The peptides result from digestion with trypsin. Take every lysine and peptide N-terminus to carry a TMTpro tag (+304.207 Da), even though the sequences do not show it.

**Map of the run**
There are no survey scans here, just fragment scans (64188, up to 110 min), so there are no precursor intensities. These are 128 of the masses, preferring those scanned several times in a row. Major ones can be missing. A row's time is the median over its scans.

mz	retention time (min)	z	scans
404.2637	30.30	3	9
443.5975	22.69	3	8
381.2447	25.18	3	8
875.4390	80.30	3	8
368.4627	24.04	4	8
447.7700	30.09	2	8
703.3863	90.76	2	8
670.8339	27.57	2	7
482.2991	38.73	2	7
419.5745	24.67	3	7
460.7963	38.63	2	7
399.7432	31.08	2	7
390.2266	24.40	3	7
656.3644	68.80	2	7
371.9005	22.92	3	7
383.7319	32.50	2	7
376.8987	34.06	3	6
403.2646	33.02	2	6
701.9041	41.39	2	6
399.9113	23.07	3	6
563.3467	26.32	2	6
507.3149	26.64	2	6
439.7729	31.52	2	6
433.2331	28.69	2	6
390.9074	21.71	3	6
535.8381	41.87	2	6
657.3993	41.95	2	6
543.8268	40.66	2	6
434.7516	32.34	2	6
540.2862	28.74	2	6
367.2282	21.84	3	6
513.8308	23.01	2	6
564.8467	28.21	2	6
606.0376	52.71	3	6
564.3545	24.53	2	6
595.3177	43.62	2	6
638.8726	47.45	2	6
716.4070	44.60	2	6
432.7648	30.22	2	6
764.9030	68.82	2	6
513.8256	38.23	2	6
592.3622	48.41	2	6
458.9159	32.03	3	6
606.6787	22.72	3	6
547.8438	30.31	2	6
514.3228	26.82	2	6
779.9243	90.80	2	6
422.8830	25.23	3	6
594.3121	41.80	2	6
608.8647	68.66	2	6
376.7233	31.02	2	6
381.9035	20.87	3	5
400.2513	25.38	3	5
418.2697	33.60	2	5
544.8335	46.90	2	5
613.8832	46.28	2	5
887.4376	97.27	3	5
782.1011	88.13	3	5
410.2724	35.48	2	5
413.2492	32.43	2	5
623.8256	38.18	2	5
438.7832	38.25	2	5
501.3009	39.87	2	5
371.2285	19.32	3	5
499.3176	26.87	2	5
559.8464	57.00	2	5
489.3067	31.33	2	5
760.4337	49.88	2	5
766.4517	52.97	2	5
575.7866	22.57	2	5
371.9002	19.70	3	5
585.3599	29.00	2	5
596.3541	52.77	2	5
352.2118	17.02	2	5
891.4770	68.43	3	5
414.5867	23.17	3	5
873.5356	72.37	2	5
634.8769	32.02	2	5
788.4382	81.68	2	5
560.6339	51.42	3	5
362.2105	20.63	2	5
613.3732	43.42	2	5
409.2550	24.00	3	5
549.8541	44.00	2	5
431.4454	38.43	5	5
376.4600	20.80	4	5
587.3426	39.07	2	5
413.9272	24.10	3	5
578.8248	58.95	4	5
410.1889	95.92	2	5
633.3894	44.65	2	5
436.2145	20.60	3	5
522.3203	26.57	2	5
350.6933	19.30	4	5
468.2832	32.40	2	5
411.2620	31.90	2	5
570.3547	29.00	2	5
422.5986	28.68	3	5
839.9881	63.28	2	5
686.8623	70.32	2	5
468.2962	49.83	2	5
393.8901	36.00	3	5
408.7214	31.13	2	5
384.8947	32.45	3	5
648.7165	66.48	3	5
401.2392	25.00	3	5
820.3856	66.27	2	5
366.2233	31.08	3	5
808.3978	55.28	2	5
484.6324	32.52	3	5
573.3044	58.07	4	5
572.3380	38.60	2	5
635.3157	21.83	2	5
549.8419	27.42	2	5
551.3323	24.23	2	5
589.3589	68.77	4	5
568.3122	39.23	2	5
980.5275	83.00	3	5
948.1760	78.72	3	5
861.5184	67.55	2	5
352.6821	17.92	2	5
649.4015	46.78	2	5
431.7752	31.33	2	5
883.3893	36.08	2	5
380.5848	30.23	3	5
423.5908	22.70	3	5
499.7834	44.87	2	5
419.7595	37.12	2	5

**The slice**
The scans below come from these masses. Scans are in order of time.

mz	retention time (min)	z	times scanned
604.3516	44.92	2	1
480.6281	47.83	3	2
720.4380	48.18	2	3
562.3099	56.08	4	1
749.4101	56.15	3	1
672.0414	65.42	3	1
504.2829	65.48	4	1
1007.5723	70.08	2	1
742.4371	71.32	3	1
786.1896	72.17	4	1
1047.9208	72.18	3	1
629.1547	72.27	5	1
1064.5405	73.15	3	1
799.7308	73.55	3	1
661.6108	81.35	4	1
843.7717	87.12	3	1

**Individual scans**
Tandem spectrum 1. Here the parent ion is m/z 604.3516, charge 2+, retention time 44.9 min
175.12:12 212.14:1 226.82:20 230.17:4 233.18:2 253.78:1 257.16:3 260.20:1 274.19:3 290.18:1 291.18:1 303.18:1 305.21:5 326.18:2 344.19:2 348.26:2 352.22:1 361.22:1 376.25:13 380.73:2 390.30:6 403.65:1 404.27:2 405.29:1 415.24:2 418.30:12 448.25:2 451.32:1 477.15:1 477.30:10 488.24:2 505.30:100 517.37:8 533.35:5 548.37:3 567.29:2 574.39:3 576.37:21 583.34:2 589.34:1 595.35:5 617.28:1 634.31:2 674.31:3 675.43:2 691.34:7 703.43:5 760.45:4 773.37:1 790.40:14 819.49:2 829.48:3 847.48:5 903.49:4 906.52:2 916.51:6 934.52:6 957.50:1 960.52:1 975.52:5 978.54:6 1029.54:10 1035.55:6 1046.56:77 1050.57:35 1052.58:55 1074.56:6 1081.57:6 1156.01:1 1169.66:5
Suggested sequence: LVGEGSSVR
P(correct): 99%
Explained peaks: 175.12 y1, 257.16 y2-17, 274.19 y2, 305.21 tag ion, 344.19 y3-17, 361.22 y3, 390.30 a1, 418.30 b1, 448.25 y4, 488.24 y5-17, 517.37 b2, 574.39 b3, 595.35 prec-18^2, 634.31 y6, 674.31 y7-17, 675.43 a4, 691.34 y7, 703.43 b4, 760.45 b5, 773.37 y8-17, 790.40 y8, 819.49 a6, 829.48 b6-18, 847.48 b6, 906.52 a7, 916.51 b7-18, 934.52 b7

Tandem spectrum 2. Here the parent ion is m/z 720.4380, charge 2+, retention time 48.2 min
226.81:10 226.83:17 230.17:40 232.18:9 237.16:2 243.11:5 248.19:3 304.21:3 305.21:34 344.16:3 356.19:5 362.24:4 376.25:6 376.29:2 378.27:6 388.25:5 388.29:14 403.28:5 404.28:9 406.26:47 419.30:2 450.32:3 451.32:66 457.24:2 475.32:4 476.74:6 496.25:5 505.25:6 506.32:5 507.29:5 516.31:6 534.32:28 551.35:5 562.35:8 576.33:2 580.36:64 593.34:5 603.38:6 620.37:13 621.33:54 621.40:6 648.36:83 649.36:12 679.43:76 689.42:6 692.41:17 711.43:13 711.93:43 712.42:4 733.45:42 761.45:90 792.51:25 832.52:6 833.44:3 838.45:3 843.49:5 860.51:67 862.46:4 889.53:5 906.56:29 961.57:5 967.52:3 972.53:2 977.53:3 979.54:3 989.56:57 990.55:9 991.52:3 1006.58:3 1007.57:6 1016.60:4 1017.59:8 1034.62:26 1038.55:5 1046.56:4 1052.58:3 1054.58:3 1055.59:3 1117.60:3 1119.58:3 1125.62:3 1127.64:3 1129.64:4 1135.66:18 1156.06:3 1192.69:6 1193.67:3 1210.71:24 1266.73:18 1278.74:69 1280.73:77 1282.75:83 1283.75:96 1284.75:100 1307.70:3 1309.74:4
Suggested sequence: TQNIVEK
P(correct): 99%
Explained peaks: 243.11 int(QN), 305.21 tag ion, 356.19 int(QNI), 378.27 a1, 406.26 b1, 451.32 y1, 506.32 a2, 516.31 b2-18, 534.32 b2, 562.35 y2-18, 580.36 y2, 620.37 a3, 648.36 b3, 679.43 y3, 711.43 prec-18^2, 711.93 prec-17^2, 733.45 a4, 761.45 b4, 792.51 y4, 832.52 a5, 843.49 b5-17, 860.51 b5, 889.53 y5-17, 906.56 y5, 961.57 a6, 972.53 b6-17, 989.56 b6, 1016.60 y6-18, 1017.59 y6-17, 1034.62 y6

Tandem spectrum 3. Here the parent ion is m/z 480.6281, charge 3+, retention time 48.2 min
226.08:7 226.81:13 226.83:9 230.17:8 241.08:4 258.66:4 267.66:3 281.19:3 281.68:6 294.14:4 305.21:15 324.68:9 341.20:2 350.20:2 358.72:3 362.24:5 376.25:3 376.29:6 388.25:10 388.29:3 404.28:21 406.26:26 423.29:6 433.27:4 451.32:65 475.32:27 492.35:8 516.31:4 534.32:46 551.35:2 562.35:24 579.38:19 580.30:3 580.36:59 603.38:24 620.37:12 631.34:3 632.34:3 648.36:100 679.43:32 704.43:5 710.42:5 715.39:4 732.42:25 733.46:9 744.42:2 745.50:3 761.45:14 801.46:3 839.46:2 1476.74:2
The same neutral mass as scan 2, at another charge and at about the same time. The peaks in common include that scan's b1, b2, b3, b4, y1, y2 and y3.
Suggested sequence: TQNIVEK
P(correct): 99%
Explained peaks: 281.68 y2-18^2, 305.21 tag ion, 388.25 y4-17^2, 406.26 b1, 451.32 y1, 516.31 b2-18, 534.32 b2, 562.35 y2-18, 580.36 y2, 620.37 a3, 631.34 b3-17, 648.36 b3, 679.43 y3, 733.46 a4, 744.42 b4-17, 761.45 b4
Probably co-isolated: VAQEMQK (3+), giving 475.32 b2, 579.38 y2, 603.38 b3, 710.42 y3, 732.42 b4, 839.46 y4

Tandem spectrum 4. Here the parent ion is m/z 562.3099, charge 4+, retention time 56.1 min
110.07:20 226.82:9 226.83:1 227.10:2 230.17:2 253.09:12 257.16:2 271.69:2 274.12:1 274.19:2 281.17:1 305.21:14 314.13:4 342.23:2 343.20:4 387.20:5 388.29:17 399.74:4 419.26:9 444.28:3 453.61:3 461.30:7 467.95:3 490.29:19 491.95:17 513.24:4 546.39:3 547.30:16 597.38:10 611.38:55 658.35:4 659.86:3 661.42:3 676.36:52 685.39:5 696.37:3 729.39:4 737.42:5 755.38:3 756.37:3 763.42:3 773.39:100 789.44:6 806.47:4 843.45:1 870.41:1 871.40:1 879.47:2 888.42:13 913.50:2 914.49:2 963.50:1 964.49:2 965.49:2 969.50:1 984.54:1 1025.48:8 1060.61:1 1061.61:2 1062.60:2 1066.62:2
Suggested sequence: NAADIKHDPESWVR
P(correct): 99%
Explained peaks: 110.07 imm H, 227.10 int(PE), 253.09 int(HD), 257.16 y2-17, 274.12 int(SW), 274.19 y2, 305.21 tag ion, 314.13 int(PES), 387.20 y6^2, 419.26 b1, 453.61 b7^3, 490.29 b2, 491.95 b8^3, 513.24 y8^2, 546.39 int(IK), 547.30 y4, 611.38 b6^2, 658.35 b12^3, 661.42 int(DIK), 676.36 b4, 685.39 int(KHD), 729.39 y9^2, 737.42 b8^2, 755.38 y6-18, 756.37 y6-17, 773.39 y6, 789.44 b5, 843.45 y11^2, 870.41 y7-18, 871.40 y7-17, 888.42 y7, 1025.48 y8

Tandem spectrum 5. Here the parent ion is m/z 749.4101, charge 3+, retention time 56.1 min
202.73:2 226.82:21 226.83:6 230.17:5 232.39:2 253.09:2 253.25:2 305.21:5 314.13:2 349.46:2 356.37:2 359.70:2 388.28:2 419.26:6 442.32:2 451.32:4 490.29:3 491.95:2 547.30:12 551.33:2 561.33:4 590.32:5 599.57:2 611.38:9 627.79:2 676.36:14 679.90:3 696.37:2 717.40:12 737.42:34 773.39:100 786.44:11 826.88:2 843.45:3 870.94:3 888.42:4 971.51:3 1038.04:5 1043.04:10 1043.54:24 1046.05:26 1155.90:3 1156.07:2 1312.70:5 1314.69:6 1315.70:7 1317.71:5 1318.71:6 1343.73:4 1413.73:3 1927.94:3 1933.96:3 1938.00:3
The same neutral mass as scan 4, at another charge and at about the same time. Recurring here: scan 4's b2, b4, b6^2, b8^2, y4, y6, y7 and y11^2.
Suggested sequence: NAADIKHDPESWVR
P(correct): 99%
Explained peaks: 253.09 int(HD), 305.21 tag ion, 314.13 int(PES), 419.26 b1, 490.29 b2, 547.30 y4, 561.33 b3, 611.38 b6^2, 676.36 b4, 679.90 b7^2, 737.42 b8^2, 773.39 y6, 843.45 y11^2, 888.42 y7

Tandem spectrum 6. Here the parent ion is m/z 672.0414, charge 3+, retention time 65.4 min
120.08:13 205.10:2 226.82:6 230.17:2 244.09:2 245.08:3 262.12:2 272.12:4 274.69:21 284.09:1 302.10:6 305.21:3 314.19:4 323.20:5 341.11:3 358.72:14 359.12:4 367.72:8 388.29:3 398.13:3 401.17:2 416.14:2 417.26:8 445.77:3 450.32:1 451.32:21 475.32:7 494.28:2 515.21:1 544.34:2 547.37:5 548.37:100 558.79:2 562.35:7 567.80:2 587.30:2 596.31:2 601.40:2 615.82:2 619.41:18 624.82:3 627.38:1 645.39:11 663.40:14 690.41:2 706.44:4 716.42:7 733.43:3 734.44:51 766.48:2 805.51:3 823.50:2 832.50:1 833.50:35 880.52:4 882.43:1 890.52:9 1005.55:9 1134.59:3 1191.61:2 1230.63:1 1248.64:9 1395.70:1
Suggested sequence: GLSTAVGDEGGFAPK
P(correct): 99%
Explained peaks: 120.08 imm F, 205.10 int(GF), 244.09 int(EGG), 245.08 int(DE), 262.12 int(GGF), 272.12 int(VGD), 274.69 y2^2, 284.09 int(GDE-18), 302.10 int(GDE), 305.21 tag ion, 359.12 int(GDEG), 401.17 int(VGDE), 451.32 y1, 475.32 b2, 544.34 b3-18, 548.37 y2, 562.35 b3, 601.40 y3-18, 619.41 y3, 645.39 b4-18, 663.40 b4, 706.44 a5, 716.42 b5-18, 734.44 b5, 766.48 y4, 805.51 a6, 823.50 y5, 833.50 b6, 880.52 y6, 890.52 b7, 1005.55 b8, 1134.59 b9, 1191.61 b10, 1230.63 b11-18, 1248.64 b11, 1395.70 b12

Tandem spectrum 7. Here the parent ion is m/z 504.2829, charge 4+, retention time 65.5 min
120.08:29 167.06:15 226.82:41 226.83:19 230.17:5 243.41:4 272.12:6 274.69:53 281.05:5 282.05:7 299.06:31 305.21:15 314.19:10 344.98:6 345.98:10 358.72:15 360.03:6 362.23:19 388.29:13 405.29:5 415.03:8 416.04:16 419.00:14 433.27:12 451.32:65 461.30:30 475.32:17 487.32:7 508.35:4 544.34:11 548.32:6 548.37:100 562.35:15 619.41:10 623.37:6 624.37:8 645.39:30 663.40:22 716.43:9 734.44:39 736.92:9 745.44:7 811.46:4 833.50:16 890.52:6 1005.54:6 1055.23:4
Same neutral mass as scan 6, in a different charge state and at about the same time. Shared peaks include scan 6's b5, b6, b7, b8, y1, y2, y2^2 and y3.
Suggested sequence: GLSTAVGDEGGFAPK
P(correct): 99%
Explained peaks: 120.08 imm F, 272.12 int(VGD), 274.69 y2^2, 305.21 tag ion, 362.23 b1, 451.32 y1, 475.32 b2, 544.34 b3-18, 548.37 y2, 562.35 b3, 619.41 y3, 645.39 b4-18, 663.40 b4, 716.43 b5-18, 734.44 b5, 833.50 b6, 890.52 b7, 1005.54 b8

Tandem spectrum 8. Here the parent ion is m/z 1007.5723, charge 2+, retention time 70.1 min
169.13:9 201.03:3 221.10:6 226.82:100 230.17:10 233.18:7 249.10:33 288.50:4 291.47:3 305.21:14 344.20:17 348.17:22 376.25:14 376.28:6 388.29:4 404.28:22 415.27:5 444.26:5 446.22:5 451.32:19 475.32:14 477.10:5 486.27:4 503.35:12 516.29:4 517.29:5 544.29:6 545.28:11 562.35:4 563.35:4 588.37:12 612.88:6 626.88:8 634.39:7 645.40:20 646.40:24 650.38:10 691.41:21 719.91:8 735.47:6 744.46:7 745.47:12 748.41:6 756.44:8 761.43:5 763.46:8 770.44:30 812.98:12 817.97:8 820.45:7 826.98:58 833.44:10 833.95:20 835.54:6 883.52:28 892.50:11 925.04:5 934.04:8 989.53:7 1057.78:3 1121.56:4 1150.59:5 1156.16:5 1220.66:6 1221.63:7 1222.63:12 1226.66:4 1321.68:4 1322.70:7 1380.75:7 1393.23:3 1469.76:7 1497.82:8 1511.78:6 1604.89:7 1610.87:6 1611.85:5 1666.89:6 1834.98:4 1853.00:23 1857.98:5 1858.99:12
Suggested sequence: VVMGEKEGTLITE
P(correct): 99%
Explained peaks: 305.21 tag ion, 376.28 a1, 404.28 b1, 503.35 b2, 626.88 b6^2, 634.39 b3, 691.41 b4, 719.91 b8^2, 748.41 int(GEKE), 761.43 b9-18^2, 770.44 b9^2, 817.97 b10-18^2, 820.45 b5, 826.98 b10^2, 883.52 b11^2, 925.04 b12-18^2, 934.04 b12^2, 1380.75 y10, 1511.78 y11, 1610.87 y12

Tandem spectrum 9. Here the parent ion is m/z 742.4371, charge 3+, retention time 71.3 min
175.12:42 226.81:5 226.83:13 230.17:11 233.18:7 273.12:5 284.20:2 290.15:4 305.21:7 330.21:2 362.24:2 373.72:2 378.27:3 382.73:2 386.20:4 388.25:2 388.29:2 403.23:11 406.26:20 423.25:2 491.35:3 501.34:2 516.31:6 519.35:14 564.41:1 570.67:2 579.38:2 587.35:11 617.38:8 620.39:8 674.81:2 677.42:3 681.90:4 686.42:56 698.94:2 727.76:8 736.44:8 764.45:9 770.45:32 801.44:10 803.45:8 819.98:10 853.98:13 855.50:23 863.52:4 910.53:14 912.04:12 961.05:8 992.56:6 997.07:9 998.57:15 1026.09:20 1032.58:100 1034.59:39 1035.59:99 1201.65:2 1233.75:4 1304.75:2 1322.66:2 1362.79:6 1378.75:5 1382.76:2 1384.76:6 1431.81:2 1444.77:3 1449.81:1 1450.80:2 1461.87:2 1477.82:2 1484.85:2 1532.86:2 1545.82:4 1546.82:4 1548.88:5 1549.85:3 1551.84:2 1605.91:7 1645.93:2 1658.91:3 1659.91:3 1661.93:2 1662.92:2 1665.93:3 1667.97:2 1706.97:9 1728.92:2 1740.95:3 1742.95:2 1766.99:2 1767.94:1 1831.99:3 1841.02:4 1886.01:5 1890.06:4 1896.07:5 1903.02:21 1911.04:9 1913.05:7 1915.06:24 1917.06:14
Suggested sequence: TITGSVEKDVAIIDR
P(correct): 99%
Explained peaks: 175.12 y1, 273.12 y2-17, 284.20 int(VAI), 290.15 y2, 305.21 tag ion, 378.27 a1, 386.20 y3-17, 403.23 y3, 406.26 b1, 491.35 a2, 501.34 b2-18, 516.31 y4, 519.35 b2, 587.35 y5, 617.38 y8^2, 620.39 b3, 677.42 b4, 681.90 y9^2, 686.42 y6, 736.44 prec-18^3, 764.45 b5, 770.45 b9^2, 801.44 y7, 803.45 y12^2, 819.98 b10^2, 853.98 y13^2, 855.50 b11^2, 863.52 b6, 910.53 y14^2, 912.04 b12^2, 992.56 b7, 1026.09 b14^2, 1233.75 y8, 1362.79 y9, 1461.87 y10, 1548.88 y11, 1605.91 y12, 1706.97 y13

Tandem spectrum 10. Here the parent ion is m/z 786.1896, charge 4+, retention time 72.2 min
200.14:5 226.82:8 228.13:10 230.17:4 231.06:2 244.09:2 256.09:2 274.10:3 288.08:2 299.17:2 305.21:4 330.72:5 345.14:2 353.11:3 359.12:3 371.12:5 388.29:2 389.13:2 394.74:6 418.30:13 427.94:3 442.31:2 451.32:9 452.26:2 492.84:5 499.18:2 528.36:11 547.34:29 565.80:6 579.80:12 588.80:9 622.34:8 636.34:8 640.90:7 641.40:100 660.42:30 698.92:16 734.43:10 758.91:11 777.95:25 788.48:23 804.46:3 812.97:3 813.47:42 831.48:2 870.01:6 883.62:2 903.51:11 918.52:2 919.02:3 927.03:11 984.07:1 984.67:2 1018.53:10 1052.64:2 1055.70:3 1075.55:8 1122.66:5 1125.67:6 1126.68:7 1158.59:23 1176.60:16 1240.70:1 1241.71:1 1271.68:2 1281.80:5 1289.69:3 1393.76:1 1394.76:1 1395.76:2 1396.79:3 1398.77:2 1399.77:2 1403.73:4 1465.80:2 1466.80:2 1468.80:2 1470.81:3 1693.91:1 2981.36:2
Suggested sequence: IEIQDDGTINIASADPEATKK
P(correct): 99%
Explained peaks: 200.14 int(IN-28), 228.13 int(IN), 231.06 int(DD), 244.09 int(QD), 256.09 int(DGT-18), 274.10 int(DGT), 288.08 int(DDG), 299.17 int(NIA), 305.21 tag ion, 345.14 int(ASAD), 359.12 int(QDD), 389.13 int(DDGT), 418.30 b1, 427.94 y6^3, 442.31 y2^2, 451.32 y1, 492.84 y3^2, 528.36 y4^2, 547.34 b2, 641.40 y6^2, 660.42 b3, 698.92 y7^2, 734.43 y8^2, 777.95 y9^2, 788.48 b4, 804.46 y10-18^2, 813.47 y10^2, 831.48 int(PEATK), 870.01 y11^2, 883.62 y2, 903.51 b5, 918.52 y12-17^2, 919.02 y12-17^2+i, 927.03 y12^2, 984.67 y3, 1018.53 b6, 1055.70 y4, 1075.55 b7, 1158.59 b8-18, 1176.60 b8, 1271.68 b9-18, 1281.80 y6, 1289.69 b9, 1403.73 b10

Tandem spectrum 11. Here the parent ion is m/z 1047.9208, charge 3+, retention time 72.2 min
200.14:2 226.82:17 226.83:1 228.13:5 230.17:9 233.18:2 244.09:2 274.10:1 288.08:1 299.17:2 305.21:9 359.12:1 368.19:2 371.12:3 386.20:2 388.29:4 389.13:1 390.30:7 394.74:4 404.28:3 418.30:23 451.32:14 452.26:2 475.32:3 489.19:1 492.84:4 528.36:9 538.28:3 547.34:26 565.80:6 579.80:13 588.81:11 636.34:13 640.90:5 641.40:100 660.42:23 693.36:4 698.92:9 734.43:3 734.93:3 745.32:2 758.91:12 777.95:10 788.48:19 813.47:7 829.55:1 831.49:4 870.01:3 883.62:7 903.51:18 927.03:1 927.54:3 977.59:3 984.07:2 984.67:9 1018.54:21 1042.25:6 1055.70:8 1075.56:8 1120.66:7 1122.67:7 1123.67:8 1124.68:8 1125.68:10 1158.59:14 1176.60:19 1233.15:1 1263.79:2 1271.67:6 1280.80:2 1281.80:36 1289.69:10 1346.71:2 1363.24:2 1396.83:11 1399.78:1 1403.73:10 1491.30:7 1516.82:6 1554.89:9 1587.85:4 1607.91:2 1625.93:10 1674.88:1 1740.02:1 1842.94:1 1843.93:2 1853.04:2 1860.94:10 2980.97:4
The same neutral mass as scan 10, in a different charge state and at about the same time. Shared peaks include that scan's y6, y6^2, y7^2, y8^2, y9^2, y10^2, y11^2 and y12^2.
Suggested sequence: IEIQDDGTINIASADPEATKK
P(correct): 99%
Explained peaks: 200.14 int(IN-28), 228.13 int(IN), 244.09 int(QD), 274.10 int(DGT), 288.08 int(DDG), 299.17 int(NIA), 305.21 tag ion, 359.12 int(QDD), 386.20 int(GTIN), 389.13 int(DDGT), 390.30 a1, 418.30 b1, 451.32 y1, 492.84 y3^2, 528.36 y4^2, 547.34 b2, 641.40 y6^2, 660.42 b3, 698.92 y7^2, 734.43 y8^2, 734.93 y8^2+i, 777.95 y9^2, 788.48 b4, 813.47 y10^2, 831.49 int(PEATK), 870.01 y11^2, 883.62 y2, 903.51 b5, 927.03 y12^2, 984.67 y3, 1018.54 b6, 1042.25 prec-17^3, 1055.70 y4, 1075.56 b7, 1158.59 b8-18, 1176.60 b8, 1233.15 y18-17^2, 1263.79 y6-18, 1271.67 b9-18, 1281.80 y6, 1289.69 b9, 1396.83 y7, 1403.73 b10, 1516.82 b11, 1554.89 y9, 1587.85 b12, 1607.91 y10-18, 1625.93 y10, 1674.88 b13, 1842.94 b15-18, 1843.93 b15-17, 1853.04 y12, 1860.94 b15

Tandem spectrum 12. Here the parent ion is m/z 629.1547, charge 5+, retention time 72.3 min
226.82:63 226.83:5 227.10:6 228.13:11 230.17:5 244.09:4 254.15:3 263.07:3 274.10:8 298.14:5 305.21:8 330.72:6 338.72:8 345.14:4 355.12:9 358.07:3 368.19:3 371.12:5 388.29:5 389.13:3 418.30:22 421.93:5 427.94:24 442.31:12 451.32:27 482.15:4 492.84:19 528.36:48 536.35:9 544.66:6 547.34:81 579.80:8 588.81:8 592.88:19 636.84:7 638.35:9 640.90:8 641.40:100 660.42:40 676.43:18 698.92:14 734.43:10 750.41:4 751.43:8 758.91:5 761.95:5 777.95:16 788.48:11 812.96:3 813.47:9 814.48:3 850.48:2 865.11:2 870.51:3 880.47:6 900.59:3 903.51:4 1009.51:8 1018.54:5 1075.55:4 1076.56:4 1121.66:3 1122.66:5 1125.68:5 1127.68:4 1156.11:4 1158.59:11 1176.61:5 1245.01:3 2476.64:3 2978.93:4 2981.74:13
The same neutral mass as scan 11, at another charge and at about the same time. Recurring here: scan 11's y1, y3^2, y4^2, y6^2, y7^2, y8^2, y9^2 and y10^2.
Suggested sequence: IEIQDDGTINIASADPEATKK
P(correct): 99%
Explained peaks: 227.10 int(PE), 228.13 int(IN), 244.09 int(QD), 274.10 int(DGT), 298.14 int(PEA), 305.21 tag ion, 345.14 int(ASAD), 389.13 int(DDGT), 418.30 b1, 427.94 y6^3, 442.31 y2^2, 451.32 y1, 492.84 y3^2, 528.36 y4^2, 547.34 b2, 592.88 y5^2, 641.40 y6^2, 660.42 b3, 698.92 y7^2, 734.43 y8^2, 777.95 y9^2, 788.48 b4, 813.47 y10^2, 903.51 b5, 1018.54 b6, 1075.55 b7, 1076.56 b7+i, 1158.59 b8-18, 1176.61 b8

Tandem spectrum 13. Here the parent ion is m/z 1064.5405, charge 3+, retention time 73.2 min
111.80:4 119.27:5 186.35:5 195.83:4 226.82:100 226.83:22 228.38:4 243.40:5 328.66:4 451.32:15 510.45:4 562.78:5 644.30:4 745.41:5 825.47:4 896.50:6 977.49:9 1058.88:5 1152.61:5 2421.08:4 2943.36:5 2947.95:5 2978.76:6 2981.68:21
Suggested sequence: GDNSIGEFYSVALTSGHQQADTGTK
P(correct): 60%
Alternatives: anything else 40%
Explained peaks: 451.32 y1, 825.47 y5, 896.50 y6, 977.49 b7, 1058.88 prec-17^3, 1152.61 y8

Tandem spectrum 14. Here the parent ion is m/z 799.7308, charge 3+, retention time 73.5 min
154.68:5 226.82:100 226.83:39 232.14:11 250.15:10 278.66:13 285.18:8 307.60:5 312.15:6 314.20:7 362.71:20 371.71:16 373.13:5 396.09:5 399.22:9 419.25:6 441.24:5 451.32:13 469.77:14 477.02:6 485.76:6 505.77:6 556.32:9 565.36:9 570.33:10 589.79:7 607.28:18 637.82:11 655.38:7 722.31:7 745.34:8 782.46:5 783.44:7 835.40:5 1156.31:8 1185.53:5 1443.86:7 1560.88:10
Suggested sequence: HNVSLTYEQWLDYPDGR
P(correct): 90%
Explained peaks: 232.14 y2, 278.66 b2^2, 362.71 b4-18^2, 371.71 b4^2, 419.25 b5-18^2, 469.77 b6-18^2, 556.32 b2, 607.28 y5, 655.38 b3, 722.31 y6, 835.40 y7

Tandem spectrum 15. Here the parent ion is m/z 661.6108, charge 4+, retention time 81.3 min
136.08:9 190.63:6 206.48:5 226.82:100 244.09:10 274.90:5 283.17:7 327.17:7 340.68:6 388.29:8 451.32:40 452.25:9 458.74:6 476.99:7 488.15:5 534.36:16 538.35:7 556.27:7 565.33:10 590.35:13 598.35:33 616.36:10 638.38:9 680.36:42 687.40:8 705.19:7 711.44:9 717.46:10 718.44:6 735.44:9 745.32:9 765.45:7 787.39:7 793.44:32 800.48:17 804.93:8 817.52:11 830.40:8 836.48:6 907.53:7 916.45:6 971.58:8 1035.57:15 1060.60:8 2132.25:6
Suggested sequence: M[Oxidation]LDILEPTQQTVDQLM[Oxidation]K
P(correct): 99%
Explained peaks: 327.17 int(PTQ), 451.32 y1, 452.25 b1, 534.36 y2-64, 556.27 int(PTQQT), 565.33 b2, 598.35 y2, 616.36 b3-64, 680.36 b3, 711.44 y3, 765.45 a4, 793.44 b4, 804.93 y11^2, 971.58 b6-64, 1035.57 b6

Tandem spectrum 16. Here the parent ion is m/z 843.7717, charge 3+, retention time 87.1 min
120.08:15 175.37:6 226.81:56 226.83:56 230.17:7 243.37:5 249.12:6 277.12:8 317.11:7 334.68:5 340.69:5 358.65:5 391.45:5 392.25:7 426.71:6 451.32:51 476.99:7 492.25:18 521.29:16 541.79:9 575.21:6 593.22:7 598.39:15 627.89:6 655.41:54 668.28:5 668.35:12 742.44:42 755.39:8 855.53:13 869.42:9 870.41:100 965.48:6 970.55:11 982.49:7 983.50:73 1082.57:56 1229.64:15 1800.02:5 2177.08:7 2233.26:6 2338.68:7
Suggested sequence: SEFSDLVFENSDLSGFK
P(correct): 99%
Explained peaks: 120.08 imm F, 249.12 int(EF-28), 277.12 int(EF), 317.11 int(NSD), 392.25 b1, 451.32 y1, 521.29 b2, 598.39 y2, 655.41 y3, 668.35 b3, 742.44 y4, 755.39 b4, 855.53 y5, 870.41 b5, 970.55 y6, 983.50 b6, 1082.57 b7, 1229.64 b8

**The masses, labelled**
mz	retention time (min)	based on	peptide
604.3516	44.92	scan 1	LVGEGSSVR
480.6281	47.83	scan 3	TQNIVEK
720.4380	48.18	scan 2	TQNIVEK
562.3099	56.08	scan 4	NAADIKHDPESWVR
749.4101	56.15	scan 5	NAADIKHDPESWVR
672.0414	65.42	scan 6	GLSTAVGDEGGFAPK
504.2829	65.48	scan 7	GLSTAVGDEGGFAPK
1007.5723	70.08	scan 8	VVMGEKEGTLITE
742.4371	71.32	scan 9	TITGSVEKDVAIIDR
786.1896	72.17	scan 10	IEIQDDGTINIASADPEATKK
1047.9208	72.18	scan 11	IEIQDDGTINIASADPEATKK
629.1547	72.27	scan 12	IEIQDDGTINIASADPEATKK
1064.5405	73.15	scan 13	GDNSIGEFYSVALTSGHQQADTGTK (uncertain)
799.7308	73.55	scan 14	HNVSLTYEQWLDYPDGR
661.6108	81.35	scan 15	M[Oxidation]LDILEPTQQTVDQLM[Oxidation]K
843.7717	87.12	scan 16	SEFSDLVFENSDLSGFK